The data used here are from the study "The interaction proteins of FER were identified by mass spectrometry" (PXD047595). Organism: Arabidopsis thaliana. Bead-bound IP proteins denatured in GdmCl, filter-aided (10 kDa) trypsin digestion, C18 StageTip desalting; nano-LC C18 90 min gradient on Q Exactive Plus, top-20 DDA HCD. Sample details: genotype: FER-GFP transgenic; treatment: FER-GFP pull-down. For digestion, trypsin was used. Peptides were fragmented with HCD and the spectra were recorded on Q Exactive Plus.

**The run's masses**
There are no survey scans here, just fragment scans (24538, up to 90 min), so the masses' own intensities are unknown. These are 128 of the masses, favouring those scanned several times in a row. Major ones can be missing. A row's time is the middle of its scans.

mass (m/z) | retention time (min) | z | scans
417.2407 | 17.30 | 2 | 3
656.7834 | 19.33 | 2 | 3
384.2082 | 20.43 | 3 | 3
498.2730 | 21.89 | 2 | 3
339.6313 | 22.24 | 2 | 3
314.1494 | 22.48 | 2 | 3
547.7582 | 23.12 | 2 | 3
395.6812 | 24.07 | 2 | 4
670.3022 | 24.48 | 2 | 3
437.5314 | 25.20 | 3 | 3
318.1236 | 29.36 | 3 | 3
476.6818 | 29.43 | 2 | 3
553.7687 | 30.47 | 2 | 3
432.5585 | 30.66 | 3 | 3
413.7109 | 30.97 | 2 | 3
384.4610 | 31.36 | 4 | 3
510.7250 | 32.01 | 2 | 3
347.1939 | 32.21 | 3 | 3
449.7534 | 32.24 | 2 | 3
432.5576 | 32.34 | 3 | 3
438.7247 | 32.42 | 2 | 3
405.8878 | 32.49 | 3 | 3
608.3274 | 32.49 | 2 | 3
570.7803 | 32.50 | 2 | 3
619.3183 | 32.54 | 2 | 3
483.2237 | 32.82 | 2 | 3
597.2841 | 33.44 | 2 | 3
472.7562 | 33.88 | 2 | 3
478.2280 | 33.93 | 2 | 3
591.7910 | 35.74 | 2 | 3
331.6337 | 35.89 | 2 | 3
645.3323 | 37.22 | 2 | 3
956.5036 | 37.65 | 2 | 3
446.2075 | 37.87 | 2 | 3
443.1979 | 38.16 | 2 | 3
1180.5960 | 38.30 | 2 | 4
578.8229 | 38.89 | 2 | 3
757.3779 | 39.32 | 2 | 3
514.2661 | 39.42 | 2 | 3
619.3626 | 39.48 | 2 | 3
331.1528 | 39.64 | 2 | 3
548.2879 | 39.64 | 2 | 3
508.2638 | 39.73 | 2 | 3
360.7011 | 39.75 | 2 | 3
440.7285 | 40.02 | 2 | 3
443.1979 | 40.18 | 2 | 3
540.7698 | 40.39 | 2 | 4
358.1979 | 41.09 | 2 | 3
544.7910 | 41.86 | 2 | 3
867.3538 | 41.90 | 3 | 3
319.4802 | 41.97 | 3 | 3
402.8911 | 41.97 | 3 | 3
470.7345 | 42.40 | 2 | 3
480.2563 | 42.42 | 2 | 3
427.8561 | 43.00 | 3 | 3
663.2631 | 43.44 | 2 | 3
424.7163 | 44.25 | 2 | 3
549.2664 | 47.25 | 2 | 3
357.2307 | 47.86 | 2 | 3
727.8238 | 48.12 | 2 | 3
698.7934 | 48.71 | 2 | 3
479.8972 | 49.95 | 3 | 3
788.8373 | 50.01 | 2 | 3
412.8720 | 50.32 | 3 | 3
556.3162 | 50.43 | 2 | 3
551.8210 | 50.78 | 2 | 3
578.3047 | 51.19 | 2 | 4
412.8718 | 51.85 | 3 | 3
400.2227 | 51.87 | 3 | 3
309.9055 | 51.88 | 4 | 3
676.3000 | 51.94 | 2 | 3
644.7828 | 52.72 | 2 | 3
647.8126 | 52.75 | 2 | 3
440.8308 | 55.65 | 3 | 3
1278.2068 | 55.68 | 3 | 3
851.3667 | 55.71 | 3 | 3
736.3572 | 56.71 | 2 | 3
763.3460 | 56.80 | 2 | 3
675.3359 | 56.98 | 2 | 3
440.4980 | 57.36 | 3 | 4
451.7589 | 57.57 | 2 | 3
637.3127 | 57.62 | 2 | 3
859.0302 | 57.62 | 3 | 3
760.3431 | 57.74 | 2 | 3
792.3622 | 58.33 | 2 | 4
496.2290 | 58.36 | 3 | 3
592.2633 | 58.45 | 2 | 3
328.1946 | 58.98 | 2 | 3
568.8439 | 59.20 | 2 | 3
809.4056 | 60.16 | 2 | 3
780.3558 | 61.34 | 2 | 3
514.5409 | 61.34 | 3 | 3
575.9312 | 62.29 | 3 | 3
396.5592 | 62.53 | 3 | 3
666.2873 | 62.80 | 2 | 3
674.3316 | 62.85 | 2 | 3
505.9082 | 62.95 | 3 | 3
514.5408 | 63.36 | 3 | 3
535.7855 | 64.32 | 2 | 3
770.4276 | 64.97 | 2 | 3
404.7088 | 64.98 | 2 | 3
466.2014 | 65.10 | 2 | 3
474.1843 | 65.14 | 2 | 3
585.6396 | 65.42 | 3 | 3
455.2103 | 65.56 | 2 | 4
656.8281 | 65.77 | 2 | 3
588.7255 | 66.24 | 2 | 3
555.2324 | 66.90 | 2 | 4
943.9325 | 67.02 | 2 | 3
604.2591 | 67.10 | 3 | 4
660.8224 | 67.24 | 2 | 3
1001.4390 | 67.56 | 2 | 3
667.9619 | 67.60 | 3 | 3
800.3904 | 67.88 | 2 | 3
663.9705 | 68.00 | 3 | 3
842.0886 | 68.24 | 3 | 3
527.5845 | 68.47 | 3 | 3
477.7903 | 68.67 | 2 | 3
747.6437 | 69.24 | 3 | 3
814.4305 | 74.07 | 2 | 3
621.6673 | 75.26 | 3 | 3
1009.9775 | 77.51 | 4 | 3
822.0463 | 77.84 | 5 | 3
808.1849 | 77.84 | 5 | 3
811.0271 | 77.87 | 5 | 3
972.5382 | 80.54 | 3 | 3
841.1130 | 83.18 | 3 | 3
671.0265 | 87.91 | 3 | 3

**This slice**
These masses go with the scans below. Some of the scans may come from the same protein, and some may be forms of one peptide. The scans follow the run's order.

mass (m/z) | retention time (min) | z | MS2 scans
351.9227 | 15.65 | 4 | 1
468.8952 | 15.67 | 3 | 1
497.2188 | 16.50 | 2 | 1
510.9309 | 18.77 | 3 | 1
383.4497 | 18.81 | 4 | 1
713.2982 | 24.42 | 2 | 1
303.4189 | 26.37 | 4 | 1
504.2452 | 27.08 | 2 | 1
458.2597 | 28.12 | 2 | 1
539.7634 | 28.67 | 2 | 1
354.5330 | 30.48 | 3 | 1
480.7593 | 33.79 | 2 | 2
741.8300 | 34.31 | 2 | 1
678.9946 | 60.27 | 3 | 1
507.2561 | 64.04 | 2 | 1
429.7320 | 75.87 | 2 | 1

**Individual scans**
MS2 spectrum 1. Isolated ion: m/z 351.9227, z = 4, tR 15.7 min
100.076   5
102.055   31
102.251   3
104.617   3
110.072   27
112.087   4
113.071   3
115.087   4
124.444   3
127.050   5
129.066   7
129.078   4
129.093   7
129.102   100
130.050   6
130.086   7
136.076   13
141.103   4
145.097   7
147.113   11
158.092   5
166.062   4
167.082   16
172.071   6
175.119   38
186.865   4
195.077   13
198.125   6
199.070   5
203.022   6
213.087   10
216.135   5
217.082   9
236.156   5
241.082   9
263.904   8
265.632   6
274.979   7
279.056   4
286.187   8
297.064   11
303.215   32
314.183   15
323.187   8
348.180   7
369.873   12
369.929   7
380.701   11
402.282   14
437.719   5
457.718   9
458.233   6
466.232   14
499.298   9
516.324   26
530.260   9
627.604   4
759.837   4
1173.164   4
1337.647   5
Rank 1: EESKGNDENVKR
Conf.: very high
Lower-ranked matches: n/a
Fragment ions:
102.055 → a1
112.087 → Imm-R-17
158.092 → y1-17
175.119 → y1
241.082 → b2-18
286.187 → y2-17
303.215 → y2
314.183 → y5-18^2
323.187 → y5^2
380.701 → y6^2
402.282 → y3
437.719 → y7^2
457.718 → y8-17^2
466.232 → y8^2
499.298 → y4-17
516.324 → y4

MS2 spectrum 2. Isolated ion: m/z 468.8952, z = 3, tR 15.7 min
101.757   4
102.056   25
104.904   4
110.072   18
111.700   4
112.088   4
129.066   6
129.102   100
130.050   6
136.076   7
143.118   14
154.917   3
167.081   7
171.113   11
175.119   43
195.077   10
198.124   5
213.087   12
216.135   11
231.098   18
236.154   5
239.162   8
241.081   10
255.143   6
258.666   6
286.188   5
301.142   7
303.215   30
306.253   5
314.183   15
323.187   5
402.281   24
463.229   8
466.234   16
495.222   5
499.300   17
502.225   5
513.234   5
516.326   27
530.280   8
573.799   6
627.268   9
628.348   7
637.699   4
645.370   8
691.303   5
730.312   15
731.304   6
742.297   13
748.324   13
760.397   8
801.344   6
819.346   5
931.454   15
The same neutral mass as scan 1, in a different charge state and at about the same time. Recurring here: scan 1's y1, y2, y3, y4, y5^2 and y8^2.
Rank 1: EESKGNDENVKR
Conf.: very high
Lower-ranked matches: n/a
Fragment ions:
102.056 → a1
112.088 → Imm-R-17
175.119 → y1
198.124 → SK-18 internal
216.135 → SK internal
231.098 → a2
241.081 → b2-18
258.666 → y4^2
286.188 → y2-17
303.215 → y2
314.183 → y5-18^2
323.187 → y5^2
402.281 → y3
466.234 → y8^2
499.300 → y4-17
513.234 → b5-18
516.326 → y4
530.280 → y9^2
573.799 → y10^2
627.268 → b6-18
628.348 → y5-17
645.370 → y5
742.297 → b7-18
760.397 → y6
931.454 → y8

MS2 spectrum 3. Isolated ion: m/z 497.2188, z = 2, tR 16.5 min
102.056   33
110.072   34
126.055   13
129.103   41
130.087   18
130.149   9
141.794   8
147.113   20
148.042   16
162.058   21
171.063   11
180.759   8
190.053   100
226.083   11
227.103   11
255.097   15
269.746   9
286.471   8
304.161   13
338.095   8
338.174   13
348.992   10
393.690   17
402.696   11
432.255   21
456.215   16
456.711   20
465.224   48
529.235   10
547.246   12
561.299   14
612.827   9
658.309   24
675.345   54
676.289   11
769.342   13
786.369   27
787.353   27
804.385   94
Rank 1: [Acetyl]-M[Oxidation]ENEREK
Conf.: very high
Lower-ranked matches: n/a
Fragment ions:
102.056 → Imm-E
129.103 → y1-18
130.087 → y1-17
147.113 → y1
162.058 → a1
190.053 → b1
255.097 → b2-64
338.174 → y5^2
393.690 → y6-18^2
402.696 → y6^2
432.255 → y3
529.235 → ENER internal
561.299 → y4
658.309 → y5-17
675.345 → y5
786.369 → y6-18
787.353 → y6-17
804.385 → y6

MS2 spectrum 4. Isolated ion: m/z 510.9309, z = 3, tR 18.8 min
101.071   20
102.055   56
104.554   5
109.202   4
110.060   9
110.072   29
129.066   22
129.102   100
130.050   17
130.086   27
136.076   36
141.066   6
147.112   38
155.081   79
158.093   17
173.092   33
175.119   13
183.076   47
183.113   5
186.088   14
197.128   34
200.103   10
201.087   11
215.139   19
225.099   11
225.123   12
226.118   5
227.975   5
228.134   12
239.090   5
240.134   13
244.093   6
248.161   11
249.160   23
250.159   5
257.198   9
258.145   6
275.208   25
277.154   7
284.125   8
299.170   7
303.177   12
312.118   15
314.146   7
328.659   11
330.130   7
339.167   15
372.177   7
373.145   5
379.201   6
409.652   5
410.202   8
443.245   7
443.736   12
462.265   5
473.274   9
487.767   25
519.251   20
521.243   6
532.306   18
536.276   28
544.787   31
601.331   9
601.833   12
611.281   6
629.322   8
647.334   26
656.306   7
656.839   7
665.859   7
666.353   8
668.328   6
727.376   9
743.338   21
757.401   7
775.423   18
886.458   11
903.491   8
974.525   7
Rank 1: EAELNAQKDQEKK
Conf.: very high
Lower-ranked matches: n/a
Fragment ions:
101.071 → Imm-Q
102.055 → a1
129.102 → y1-18
130.086 → y1-17
147.112 → y1
173.092 → a2
183.076 → b2-18
201.087 → b2
257.198 → y2-18
258.145 → y4-17^2
275.208 → y2
299.170 → LNA internal
312.118 → b3-18
314.146 → NAQ internal
330.130 → b3
443.245 → y7-18^2
443.736 → y7-17^2
487.767 → y8^2
532.306 → y4
536.276 → y9-17^2
544.787 → y9^2
601.331 → y10^2
601.833 → y10^2 M+1
629.322 → y5-18
647.334 → y5
656.839 → y11-18^2
665.859 → y11^2
775.423 → y6
886.458 → y7-17
903.491 → y7
974.525 → y8

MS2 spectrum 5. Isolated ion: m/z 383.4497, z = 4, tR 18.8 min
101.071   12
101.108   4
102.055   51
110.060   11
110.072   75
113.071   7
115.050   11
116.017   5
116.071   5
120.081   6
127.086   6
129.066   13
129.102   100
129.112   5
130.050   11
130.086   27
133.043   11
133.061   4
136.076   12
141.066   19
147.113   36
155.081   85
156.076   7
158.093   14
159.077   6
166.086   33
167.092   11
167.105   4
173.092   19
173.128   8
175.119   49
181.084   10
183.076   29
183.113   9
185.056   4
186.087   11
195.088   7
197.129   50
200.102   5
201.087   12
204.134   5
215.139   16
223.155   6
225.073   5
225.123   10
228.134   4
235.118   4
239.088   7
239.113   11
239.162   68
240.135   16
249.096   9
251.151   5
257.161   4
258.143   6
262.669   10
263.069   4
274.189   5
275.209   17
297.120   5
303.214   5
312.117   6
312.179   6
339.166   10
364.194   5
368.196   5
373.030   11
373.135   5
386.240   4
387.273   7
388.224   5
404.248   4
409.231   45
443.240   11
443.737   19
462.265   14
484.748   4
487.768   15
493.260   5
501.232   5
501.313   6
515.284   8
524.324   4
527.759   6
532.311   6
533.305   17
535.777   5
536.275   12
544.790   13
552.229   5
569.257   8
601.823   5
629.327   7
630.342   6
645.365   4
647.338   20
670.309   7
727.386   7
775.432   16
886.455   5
Same neutral mass as scan 4, at another charge and at about the same time. Shared peaks include scan 4's b2, y1, y2, y4, y5, y6, y8^2 and y9^2.
Rank 1: EAELNAQKDQEKK
Conf.: very high
Lower-ranked matches: n/a
Fragment ions:
101.071 → Imm-Q
101.108 → Imm-K
102.055 → a1
129.102 → y1-18
130.086 → y1-17
147.113 → y1
173.092 → a2
183.076 → b2-18
201.087 → b2
258.143 → y4-17^2
275.209 → y2
312.117 → b3-18
373.135 → DQE internal
386.240 → y3-18
404.248 → y3
443.240 → y7-18^2
443.737 → y7-17^2
487.768 → y8^2
501.232 → KDQE internal
515.284 → y4-17
532.311 → y4
536.275 → y9-17^2
544.790 → y9^2
629.327 → y5-18
647.338 → y5
775.432 → y6

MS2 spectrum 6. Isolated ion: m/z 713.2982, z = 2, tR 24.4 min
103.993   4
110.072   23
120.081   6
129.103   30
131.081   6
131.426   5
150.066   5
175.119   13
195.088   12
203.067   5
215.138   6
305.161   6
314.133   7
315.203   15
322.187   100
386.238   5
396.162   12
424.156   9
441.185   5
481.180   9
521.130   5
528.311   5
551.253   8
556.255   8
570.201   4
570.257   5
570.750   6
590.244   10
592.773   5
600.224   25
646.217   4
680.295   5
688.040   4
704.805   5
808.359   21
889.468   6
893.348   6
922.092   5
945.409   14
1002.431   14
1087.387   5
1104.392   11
Rank 1: GGGDHGHGAEGGDFR
Conf.: very high
Lower-ranked matches: n/a
Fragment ions:
110.072 → Imm-H
120.081 → Imm-F
175.119 → y1
195.088 → HG internal
305.161 → y2-17
322.187 → y2
396.162 → y8-17^2
424.156 → b5
481.180 → b6
551.253 → y5
570.257 → y11^2
600.224 → b7-18
680.295 → y6
808.359 → y8
945.409 → y9
1002.431 → y10
1104.392 → b13

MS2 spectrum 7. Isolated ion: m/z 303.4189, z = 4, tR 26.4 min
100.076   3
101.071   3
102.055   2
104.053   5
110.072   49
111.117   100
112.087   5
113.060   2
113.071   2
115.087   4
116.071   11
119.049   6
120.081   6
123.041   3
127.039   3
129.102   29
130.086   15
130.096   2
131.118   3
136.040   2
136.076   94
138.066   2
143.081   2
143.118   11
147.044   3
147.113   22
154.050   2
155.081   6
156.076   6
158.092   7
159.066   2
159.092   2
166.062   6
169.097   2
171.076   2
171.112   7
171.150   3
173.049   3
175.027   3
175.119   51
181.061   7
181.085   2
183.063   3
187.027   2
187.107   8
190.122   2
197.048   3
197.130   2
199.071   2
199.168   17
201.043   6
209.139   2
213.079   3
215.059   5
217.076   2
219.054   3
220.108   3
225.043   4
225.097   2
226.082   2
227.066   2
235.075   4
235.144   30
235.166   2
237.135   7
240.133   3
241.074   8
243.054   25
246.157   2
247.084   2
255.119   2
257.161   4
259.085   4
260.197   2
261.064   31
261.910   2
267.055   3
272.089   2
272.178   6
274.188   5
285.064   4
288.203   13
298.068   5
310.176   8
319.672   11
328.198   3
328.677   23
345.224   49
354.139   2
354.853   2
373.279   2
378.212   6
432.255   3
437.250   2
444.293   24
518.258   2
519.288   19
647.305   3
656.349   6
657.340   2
Rank 1: LQDVVHSEKR
Conf.: very high
Lower-ranked matches: n/a
Fragment ions:
101.071 → Imm-Q
102.055 → Imm-E
110.072 → Imm-H
112.087 → Imm-R-17
158.092 → y1-17
175.119 → y1
319.672 → y5-18^2
328.677 → y5^2
378.212 → y6^2
432.255 → y3
519.288 → y4
656.349 → y5

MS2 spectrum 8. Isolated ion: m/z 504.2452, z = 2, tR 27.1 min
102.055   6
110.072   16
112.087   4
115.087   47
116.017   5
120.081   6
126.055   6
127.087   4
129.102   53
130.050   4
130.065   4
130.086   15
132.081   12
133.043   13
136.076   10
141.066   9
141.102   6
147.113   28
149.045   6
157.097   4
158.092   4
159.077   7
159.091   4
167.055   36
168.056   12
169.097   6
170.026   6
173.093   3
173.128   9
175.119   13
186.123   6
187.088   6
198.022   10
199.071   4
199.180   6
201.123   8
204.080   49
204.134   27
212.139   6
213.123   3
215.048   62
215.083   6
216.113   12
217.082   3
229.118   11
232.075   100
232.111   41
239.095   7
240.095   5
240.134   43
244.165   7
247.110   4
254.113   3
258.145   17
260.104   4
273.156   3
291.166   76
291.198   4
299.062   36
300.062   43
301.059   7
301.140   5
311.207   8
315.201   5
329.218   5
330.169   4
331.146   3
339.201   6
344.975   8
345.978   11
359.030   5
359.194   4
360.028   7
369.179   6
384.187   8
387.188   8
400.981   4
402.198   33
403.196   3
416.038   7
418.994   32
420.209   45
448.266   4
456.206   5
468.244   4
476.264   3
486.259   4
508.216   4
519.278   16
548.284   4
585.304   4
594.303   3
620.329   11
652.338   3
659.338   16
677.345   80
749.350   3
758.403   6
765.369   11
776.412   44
Rank 1: AC[Carbamidomethyl]VGTVESGK
Conf.: very high
Lower-ranked matches: n/a
Fragment ions:
102.055 → Imm-E
129.102 → y1-18
130.086 → y1-17
133.043 → Imm-C(cam)
147.113 → y1
186.123 → y2-18
204.080 → a2
204.134 → y2
232.075 → b2
240.134 → VGT-18 internal
258.145 → VGT internal
273.156 → y3-18
291.166 → y3
330.169 → y7-18^2
331.146 → b3
387.188 → GTVE internal
402.198 → y4-18
420.209 → y4
519.278 → y5
620.329 → y6
659.338 → y7-18
677.345 → y7
758.403 → y8-18
776.412 → y8

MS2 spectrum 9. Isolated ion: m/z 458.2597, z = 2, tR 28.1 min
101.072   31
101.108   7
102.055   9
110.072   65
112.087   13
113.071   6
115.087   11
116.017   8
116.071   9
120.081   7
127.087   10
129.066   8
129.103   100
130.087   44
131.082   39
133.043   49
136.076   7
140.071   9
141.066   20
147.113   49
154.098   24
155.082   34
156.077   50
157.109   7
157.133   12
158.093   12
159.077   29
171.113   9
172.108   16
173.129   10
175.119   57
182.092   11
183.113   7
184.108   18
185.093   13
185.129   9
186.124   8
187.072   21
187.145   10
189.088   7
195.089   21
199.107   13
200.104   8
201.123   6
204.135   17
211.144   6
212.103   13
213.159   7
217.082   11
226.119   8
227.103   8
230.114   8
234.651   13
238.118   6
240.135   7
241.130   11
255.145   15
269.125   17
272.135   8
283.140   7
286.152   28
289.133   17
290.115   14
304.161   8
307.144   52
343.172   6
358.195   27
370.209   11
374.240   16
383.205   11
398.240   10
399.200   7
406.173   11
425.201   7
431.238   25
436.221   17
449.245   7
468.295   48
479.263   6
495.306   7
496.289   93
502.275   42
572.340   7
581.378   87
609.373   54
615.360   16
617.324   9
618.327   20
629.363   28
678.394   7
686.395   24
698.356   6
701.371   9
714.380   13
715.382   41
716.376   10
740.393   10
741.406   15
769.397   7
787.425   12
Rank 1: REPIIC[Carbamidomethyl]K
Conf.: very high
Lower-ranked matches: n/a
Fragment ions:
101.108 → Imm-K
102.055 → Imm-E
112.087 → Imm-R-17
129.103 → y1-18
130.087 → y1-17
133.043 → Imm-C(cam)
147.113 → y1
240.135 → b4-17^2
269.125 → b2-17
286.152 → b2
289.133 → y2-18
290.115 → y2-17
307.144 → y2
383.205 → b3
468.295 → a4
479.263 → b4-17
496.289 → b4
581.378 → a5
609.373 → b5
741.406 → a6
769.397 → b6

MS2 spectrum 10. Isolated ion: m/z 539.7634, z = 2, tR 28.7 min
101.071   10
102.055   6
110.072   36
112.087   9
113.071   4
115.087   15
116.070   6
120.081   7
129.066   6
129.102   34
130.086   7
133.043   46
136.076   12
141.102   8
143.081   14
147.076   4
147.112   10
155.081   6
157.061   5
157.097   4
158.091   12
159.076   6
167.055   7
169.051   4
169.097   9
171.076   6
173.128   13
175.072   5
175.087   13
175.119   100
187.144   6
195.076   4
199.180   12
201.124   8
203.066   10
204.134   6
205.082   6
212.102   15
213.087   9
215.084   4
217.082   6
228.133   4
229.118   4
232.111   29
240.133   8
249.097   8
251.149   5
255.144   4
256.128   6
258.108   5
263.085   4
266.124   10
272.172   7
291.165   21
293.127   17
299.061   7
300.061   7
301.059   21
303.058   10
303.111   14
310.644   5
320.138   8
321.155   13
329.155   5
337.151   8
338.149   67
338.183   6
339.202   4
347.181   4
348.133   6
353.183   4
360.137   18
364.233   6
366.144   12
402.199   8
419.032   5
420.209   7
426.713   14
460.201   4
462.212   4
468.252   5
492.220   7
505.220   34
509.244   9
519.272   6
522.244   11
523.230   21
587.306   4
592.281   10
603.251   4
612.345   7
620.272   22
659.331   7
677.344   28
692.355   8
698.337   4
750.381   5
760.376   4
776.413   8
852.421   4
Compared with scan 8, this peptide measures about 71.04 Da heavier. Recurring here: scan 8's y1, y2, y3, y4, y5, y7 and y8. Moved by the same mass: that scan's b2 to 303.111 (b3 here).
Rank 1: AAC[Carbamidomethyl]VGTVESGK
Conf.: high
Lower-ranked matches: n/a
Fragment ions:
102.055 → Imm-E
115.087 → a2
129.102 → y1-18
130.086 → y1-17
133.043 → Imm-C(cam)
143.081 → b2
147.112 → y1
204.134 → y2
291.165 → y3
303.111 → b3
402.199 → y4-18
420.209 → y4
519.272 → y5
659.331 → y7-18
677.344 → y7
776.413 → y8

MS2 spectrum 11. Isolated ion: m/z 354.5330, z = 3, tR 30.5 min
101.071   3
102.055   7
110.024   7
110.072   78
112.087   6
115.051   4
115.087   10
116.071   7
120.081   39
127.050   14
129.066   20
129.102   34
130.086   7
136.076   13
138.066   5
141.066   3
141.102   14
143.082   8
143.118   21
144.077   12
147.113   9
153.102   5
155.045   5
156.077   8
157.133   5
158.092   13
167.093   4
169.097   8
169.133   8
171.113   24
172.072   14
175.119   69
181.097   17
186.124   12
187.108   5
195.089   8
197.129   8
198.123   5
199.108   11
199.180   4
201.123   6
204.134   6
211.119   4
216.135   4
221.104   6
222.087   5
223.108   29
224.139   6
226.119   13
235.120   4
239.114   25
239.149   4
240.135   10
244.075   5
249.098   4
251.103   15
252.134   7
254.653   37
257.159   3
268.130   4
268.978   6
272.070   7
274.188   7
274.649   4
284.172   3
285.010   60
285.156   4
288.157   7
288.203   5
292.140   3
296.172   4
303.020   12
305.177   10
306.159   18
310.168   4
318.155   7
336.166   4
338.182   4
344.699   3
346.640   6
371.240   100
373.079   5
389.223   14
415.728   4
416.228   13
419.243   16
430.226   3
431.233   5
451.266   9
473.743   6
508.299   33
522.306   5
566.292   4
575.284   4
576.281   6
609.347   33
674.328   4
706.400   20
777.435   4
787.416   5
Rank 1: NGLAPTHPVR
Conf.: very high
Lower-ranked matches: n/a
Fragment ions:
110.072 → Imm-H
112.087 → Imm-R-17
144.077 → a2
155.045 → b2-17
158.092 → y1-17
172.072 → b2
175.119 → y1
186.124 → y3^2
254.653 → y4^2
257.159 → a3
268.130 → b3-17
274.188 → y2
285.156 → b3
296.172 → y5-18^2
305.177 → y5^2
318.155 → PTH-18 internal
336.166 → PTH internal
338.182 → b4-18
344.699 → y6-18^2
371.240 → y3
389.223 → y7^2
508.299 → y4
609.347 → y5
674.328 → b7-17
706.400 → y6
777.435 → y7

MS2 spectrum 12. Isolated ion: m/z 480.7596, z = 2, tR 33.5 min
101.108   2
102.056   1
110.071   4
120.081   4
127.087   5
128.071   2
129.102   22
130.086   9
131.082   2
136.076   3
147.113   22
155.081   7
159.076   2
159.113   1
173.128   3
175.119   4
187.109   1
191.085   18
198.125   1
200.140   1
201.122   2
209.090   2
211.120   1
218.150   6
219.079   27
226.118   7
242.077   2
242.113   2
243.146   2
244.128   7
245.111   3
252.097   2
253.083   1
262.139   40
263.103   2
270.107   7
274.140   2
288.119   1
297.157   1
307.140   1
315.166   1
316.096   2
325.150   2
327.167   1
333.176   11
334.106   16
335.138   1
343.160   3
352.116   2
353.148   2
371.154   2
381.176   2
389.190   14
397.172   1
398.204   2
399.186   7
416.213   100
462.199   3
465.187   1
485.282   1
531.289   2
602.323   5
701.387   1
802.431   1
Rank 1: SATVAAVGER
Conf.: moderate
Lower-ranked matches: n/a
Fragment ions:
102.056 → Imm-E
131.082 → a2
159.076 → b2
175.119 → y1
242.113 → b3-18
531.289 → y5
602.323 → y6
701.387 → y7
802.431 → y8

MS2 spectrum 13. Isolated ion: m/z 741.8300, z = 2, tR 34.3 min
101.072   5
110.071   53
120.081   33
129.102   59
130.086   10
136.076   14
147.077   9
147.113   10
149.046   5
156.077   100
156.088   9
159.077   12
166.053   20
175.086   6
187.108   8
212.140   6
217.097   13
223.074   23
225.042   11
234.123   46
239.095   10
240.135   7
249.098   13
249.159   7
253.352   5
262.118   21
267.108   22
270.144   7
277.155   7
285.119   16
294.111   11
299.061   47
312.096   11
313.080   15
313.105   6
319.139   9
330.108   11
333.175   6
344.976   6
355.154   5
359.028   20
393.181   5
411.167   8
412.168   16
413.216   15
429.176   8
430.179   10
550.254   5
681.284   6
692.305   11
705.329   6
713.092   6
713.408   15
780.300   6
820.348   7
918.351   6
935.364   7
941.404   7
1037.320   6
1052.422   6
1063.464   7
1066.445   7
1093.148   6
Rank 1: NFGTKDDYEKEH
Conf.: very high
Lower-ranked matches: n/a
Fragment ions:
110.071 → Imm-H
120.081 → Imm-F
136.076 → Imm-Y
156.077 → y1
159.077 → GT internal
234.123 → a2
262.118 → b2
267.108 → y2-18
285.119 → y2
319.139 → b3
413.216 → y3
550.254 → YEKE internal
705.329 → y5
820.348 → y6
918.351 → y7-17
935.364 → y7
941.404 → b8
1052.422 → b9-18
1063.464 → y8

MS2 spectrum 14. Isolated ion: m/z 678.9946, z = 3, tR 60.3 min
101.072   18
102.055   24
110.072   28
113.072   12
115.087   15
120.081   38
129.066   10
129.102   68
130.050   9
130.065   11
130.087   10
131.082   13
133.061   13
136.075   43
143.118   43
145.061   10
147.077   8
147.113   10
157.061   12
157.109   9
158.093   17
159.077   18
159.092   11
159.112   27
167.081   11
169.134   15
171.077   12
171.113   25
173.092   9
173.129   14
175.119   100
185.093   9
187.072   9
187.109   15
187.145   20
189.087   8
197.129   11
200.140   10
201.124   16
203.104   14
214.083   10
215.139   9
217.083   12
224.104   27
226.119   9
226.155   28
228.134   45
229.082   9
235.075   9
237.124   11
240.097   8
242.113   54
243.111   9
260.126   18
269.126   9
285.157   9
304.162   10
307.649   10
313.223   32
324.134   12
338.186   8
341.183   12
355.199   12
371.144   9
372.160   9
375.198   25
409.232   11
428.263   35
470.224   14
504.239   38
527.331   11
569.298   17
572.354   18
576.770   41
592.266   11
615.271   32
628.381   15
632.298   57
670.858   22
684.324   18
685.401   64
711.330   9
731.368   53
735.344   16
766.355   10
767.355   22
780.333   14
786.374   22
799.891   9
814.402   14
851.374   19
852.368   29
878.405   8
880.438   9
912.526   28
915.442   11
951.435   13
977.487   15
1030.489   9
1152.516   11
Rank 1: ASTLPKDEVDTM[Oxidation]VQEAER
Conf.: very high
Lower-ranked matches: n/a
Fragment ions:
101.072 → Imm-Q
102.055 → Imm-E
131.082 → a2
157.109 → y1-18
158.093 → y1-17
159.077 → b2
175.119 → y1
242.113 → b3-18
260.126 → b3
304.162 → y2
307.649 → y5-18^2
341.183 → PKD internal
355.199 → b4-18
375.198 → y3
470.224 → PKDE internal
504.239 → y4
615.271 → y5-17
632.298 → y5
684.324 → PKDEVD internal
731.368 → y6
814.402 → y7-64
878.405 → y7

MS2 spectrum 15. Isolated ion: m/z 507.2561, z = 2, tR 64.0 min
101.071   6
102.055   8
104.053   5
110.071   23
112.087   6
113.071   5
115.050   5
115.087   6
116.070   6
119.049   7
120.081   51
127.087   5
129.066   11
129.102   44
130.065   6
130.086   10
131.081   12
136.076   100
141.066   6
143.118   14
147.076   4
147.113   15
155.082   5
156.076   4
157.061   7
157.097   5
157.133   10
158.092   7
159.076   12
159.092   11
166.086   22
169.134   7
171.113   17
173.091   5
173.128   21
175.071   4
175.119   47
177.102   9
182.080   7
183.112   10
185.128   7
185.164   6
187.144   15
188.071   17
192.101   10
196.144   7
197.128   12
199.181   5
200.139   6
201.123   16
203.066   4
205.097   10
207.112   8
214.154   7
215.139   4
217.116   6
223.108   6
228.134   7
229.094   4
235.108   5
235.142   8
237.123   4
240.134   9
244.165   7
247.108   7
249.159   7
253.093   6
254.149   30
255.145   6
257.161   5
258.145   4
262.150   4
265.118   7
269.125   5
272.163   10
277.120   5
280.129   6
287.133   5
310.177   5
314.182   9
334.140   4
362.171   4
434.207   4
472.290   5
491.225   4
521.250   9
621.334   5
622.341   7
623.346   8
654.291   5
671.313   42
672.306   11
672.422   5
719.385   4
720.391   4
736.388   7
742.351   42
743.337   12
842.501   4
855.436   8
Rank 1: ASLAYGFER
Conf.: high
Lower-ranked matches: n/a
Fragment ions:
102.055 → Imm-E
112.087 → Imm-R-17
120.081 → Imm-F
131.081 → a2
136.076 → Imm-Y
141.066 → b2-18
158.092 → y1-17
159.076 → b2
175.119 → y1
244.165 → a3
254.149 → b3-18
272.163 → b3
287.133 → y2-17
334.140 → GFE internal
434.207 → y3-17
491.225 → y4-17
654.291 → y5-17
671.313 → y5
742.351 → y6
855.436 → y7

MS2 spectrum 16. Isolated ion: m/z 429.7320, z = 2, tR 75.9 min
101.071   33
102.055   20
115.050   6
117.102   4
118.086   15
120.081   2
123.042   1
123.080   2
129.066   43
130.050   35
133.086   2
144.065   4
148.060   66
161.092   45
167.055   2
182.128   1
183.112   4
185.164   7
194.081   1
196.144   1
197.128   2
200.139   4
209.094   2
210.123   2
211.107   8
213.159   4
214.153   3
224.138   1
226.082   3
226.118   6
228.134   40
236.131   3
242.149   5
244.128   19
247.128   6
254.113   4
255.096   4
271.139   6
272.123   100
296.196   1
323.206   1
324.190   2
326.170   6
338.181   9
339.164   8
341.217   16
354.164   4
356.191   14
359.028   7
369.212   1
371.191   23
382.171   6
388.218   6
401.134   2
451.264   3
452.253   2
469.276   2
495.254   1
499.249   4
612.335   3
Rank 1: QIQELVE
Conf.: moderate
Lower-ranked matches: QIEQLVE [very low]
The order of two neighbouring residues is in doubt.
Fragment ions (top candidate):
101.071 → a1
102.055 → Imm-E
130.050 → y1-18
148.060 → y1
214.153 → a2
224.138 → b2-18
242.149 → b2
247.128 → y2
371.191 → IQE internal
499.249 → b4
612.335 → b5

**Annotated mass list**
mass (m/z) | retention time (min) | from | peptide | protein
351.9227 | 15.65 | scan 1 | EESKGNDENVKR | GRF10
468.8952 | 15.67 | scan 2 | EESKGNDENVKR | GRF10
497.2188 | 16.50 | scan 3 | [Acetyl]-M[Oxidation]ENEREK | GRF10
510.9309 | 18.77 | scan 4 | EAELNAQKDQEKK | HSP70-9
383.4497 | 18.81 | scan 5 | EAELNAQKDQEKK | HSP70-9
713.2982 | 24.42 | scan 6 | GGGDHGHGAEGGDFR | Transmembrane protein (Q8VZT9)
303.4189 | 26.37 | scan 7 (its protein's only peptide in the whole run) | LQDVVHSEKR | CDKA-1 (rests on one peptide)
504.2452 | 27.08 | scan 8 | AC[Carbamidomethyl]VGTVESGK | CICDH
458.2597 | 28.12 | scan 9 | REPIIC[Carbamidomethyl]K | CICDH
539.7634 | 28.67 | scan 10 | AAC[Carbamidomethyl]VGTVESGK | CICDH
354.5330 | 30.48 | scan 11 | NGLAPTHPVR | GRF10
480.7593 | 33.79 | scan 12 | SATVAAVGER (uncertain) | PME3 (or a close relative), if the peptide is right
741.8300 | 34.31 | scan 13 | NFGTKDDYEKEH | Transmembrane protein (Q8VZT9)
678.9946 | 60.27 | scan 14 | ASTLPKDEVDTM[Oxidation]VQEAER | HSP70-7
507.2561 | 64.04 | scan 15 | ASLAYGFER | HSP70-7
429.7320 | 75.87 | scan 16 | QIQELVE (uncertain) | RPT5A (or a close relative), if the peptide is right

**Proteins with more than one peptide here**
- Scans 1, 2, 3 and 11: 3 peptides of 14-3-3-like protein GF14 epsilon (GRF10, P48347). These scans cover residues 1-7, 71-82 and 162-171 of its 254 residues.
- Scans 6 and 13: 2 peptides of Transmembrane protein (At4g00585, Q8VZT9). These scans cover residues 2-16 and 77-88 of its 88 residues.
- Scans 8, 9 and 10: 3 peptides of Cytosolic isocitrate dehydrogenase [NADP] (CICDH, Q9SRZ6). These scans cover residues 111-117 and 361-371 of its 410 residues.
- Scans 14 and 15: 2 peptides of Heat shock 70 kDa protein 7, chloroplastic (HSP70-7, Q9LTX9). These scans cover residues 251-259 and 575-592 of its 718 residues.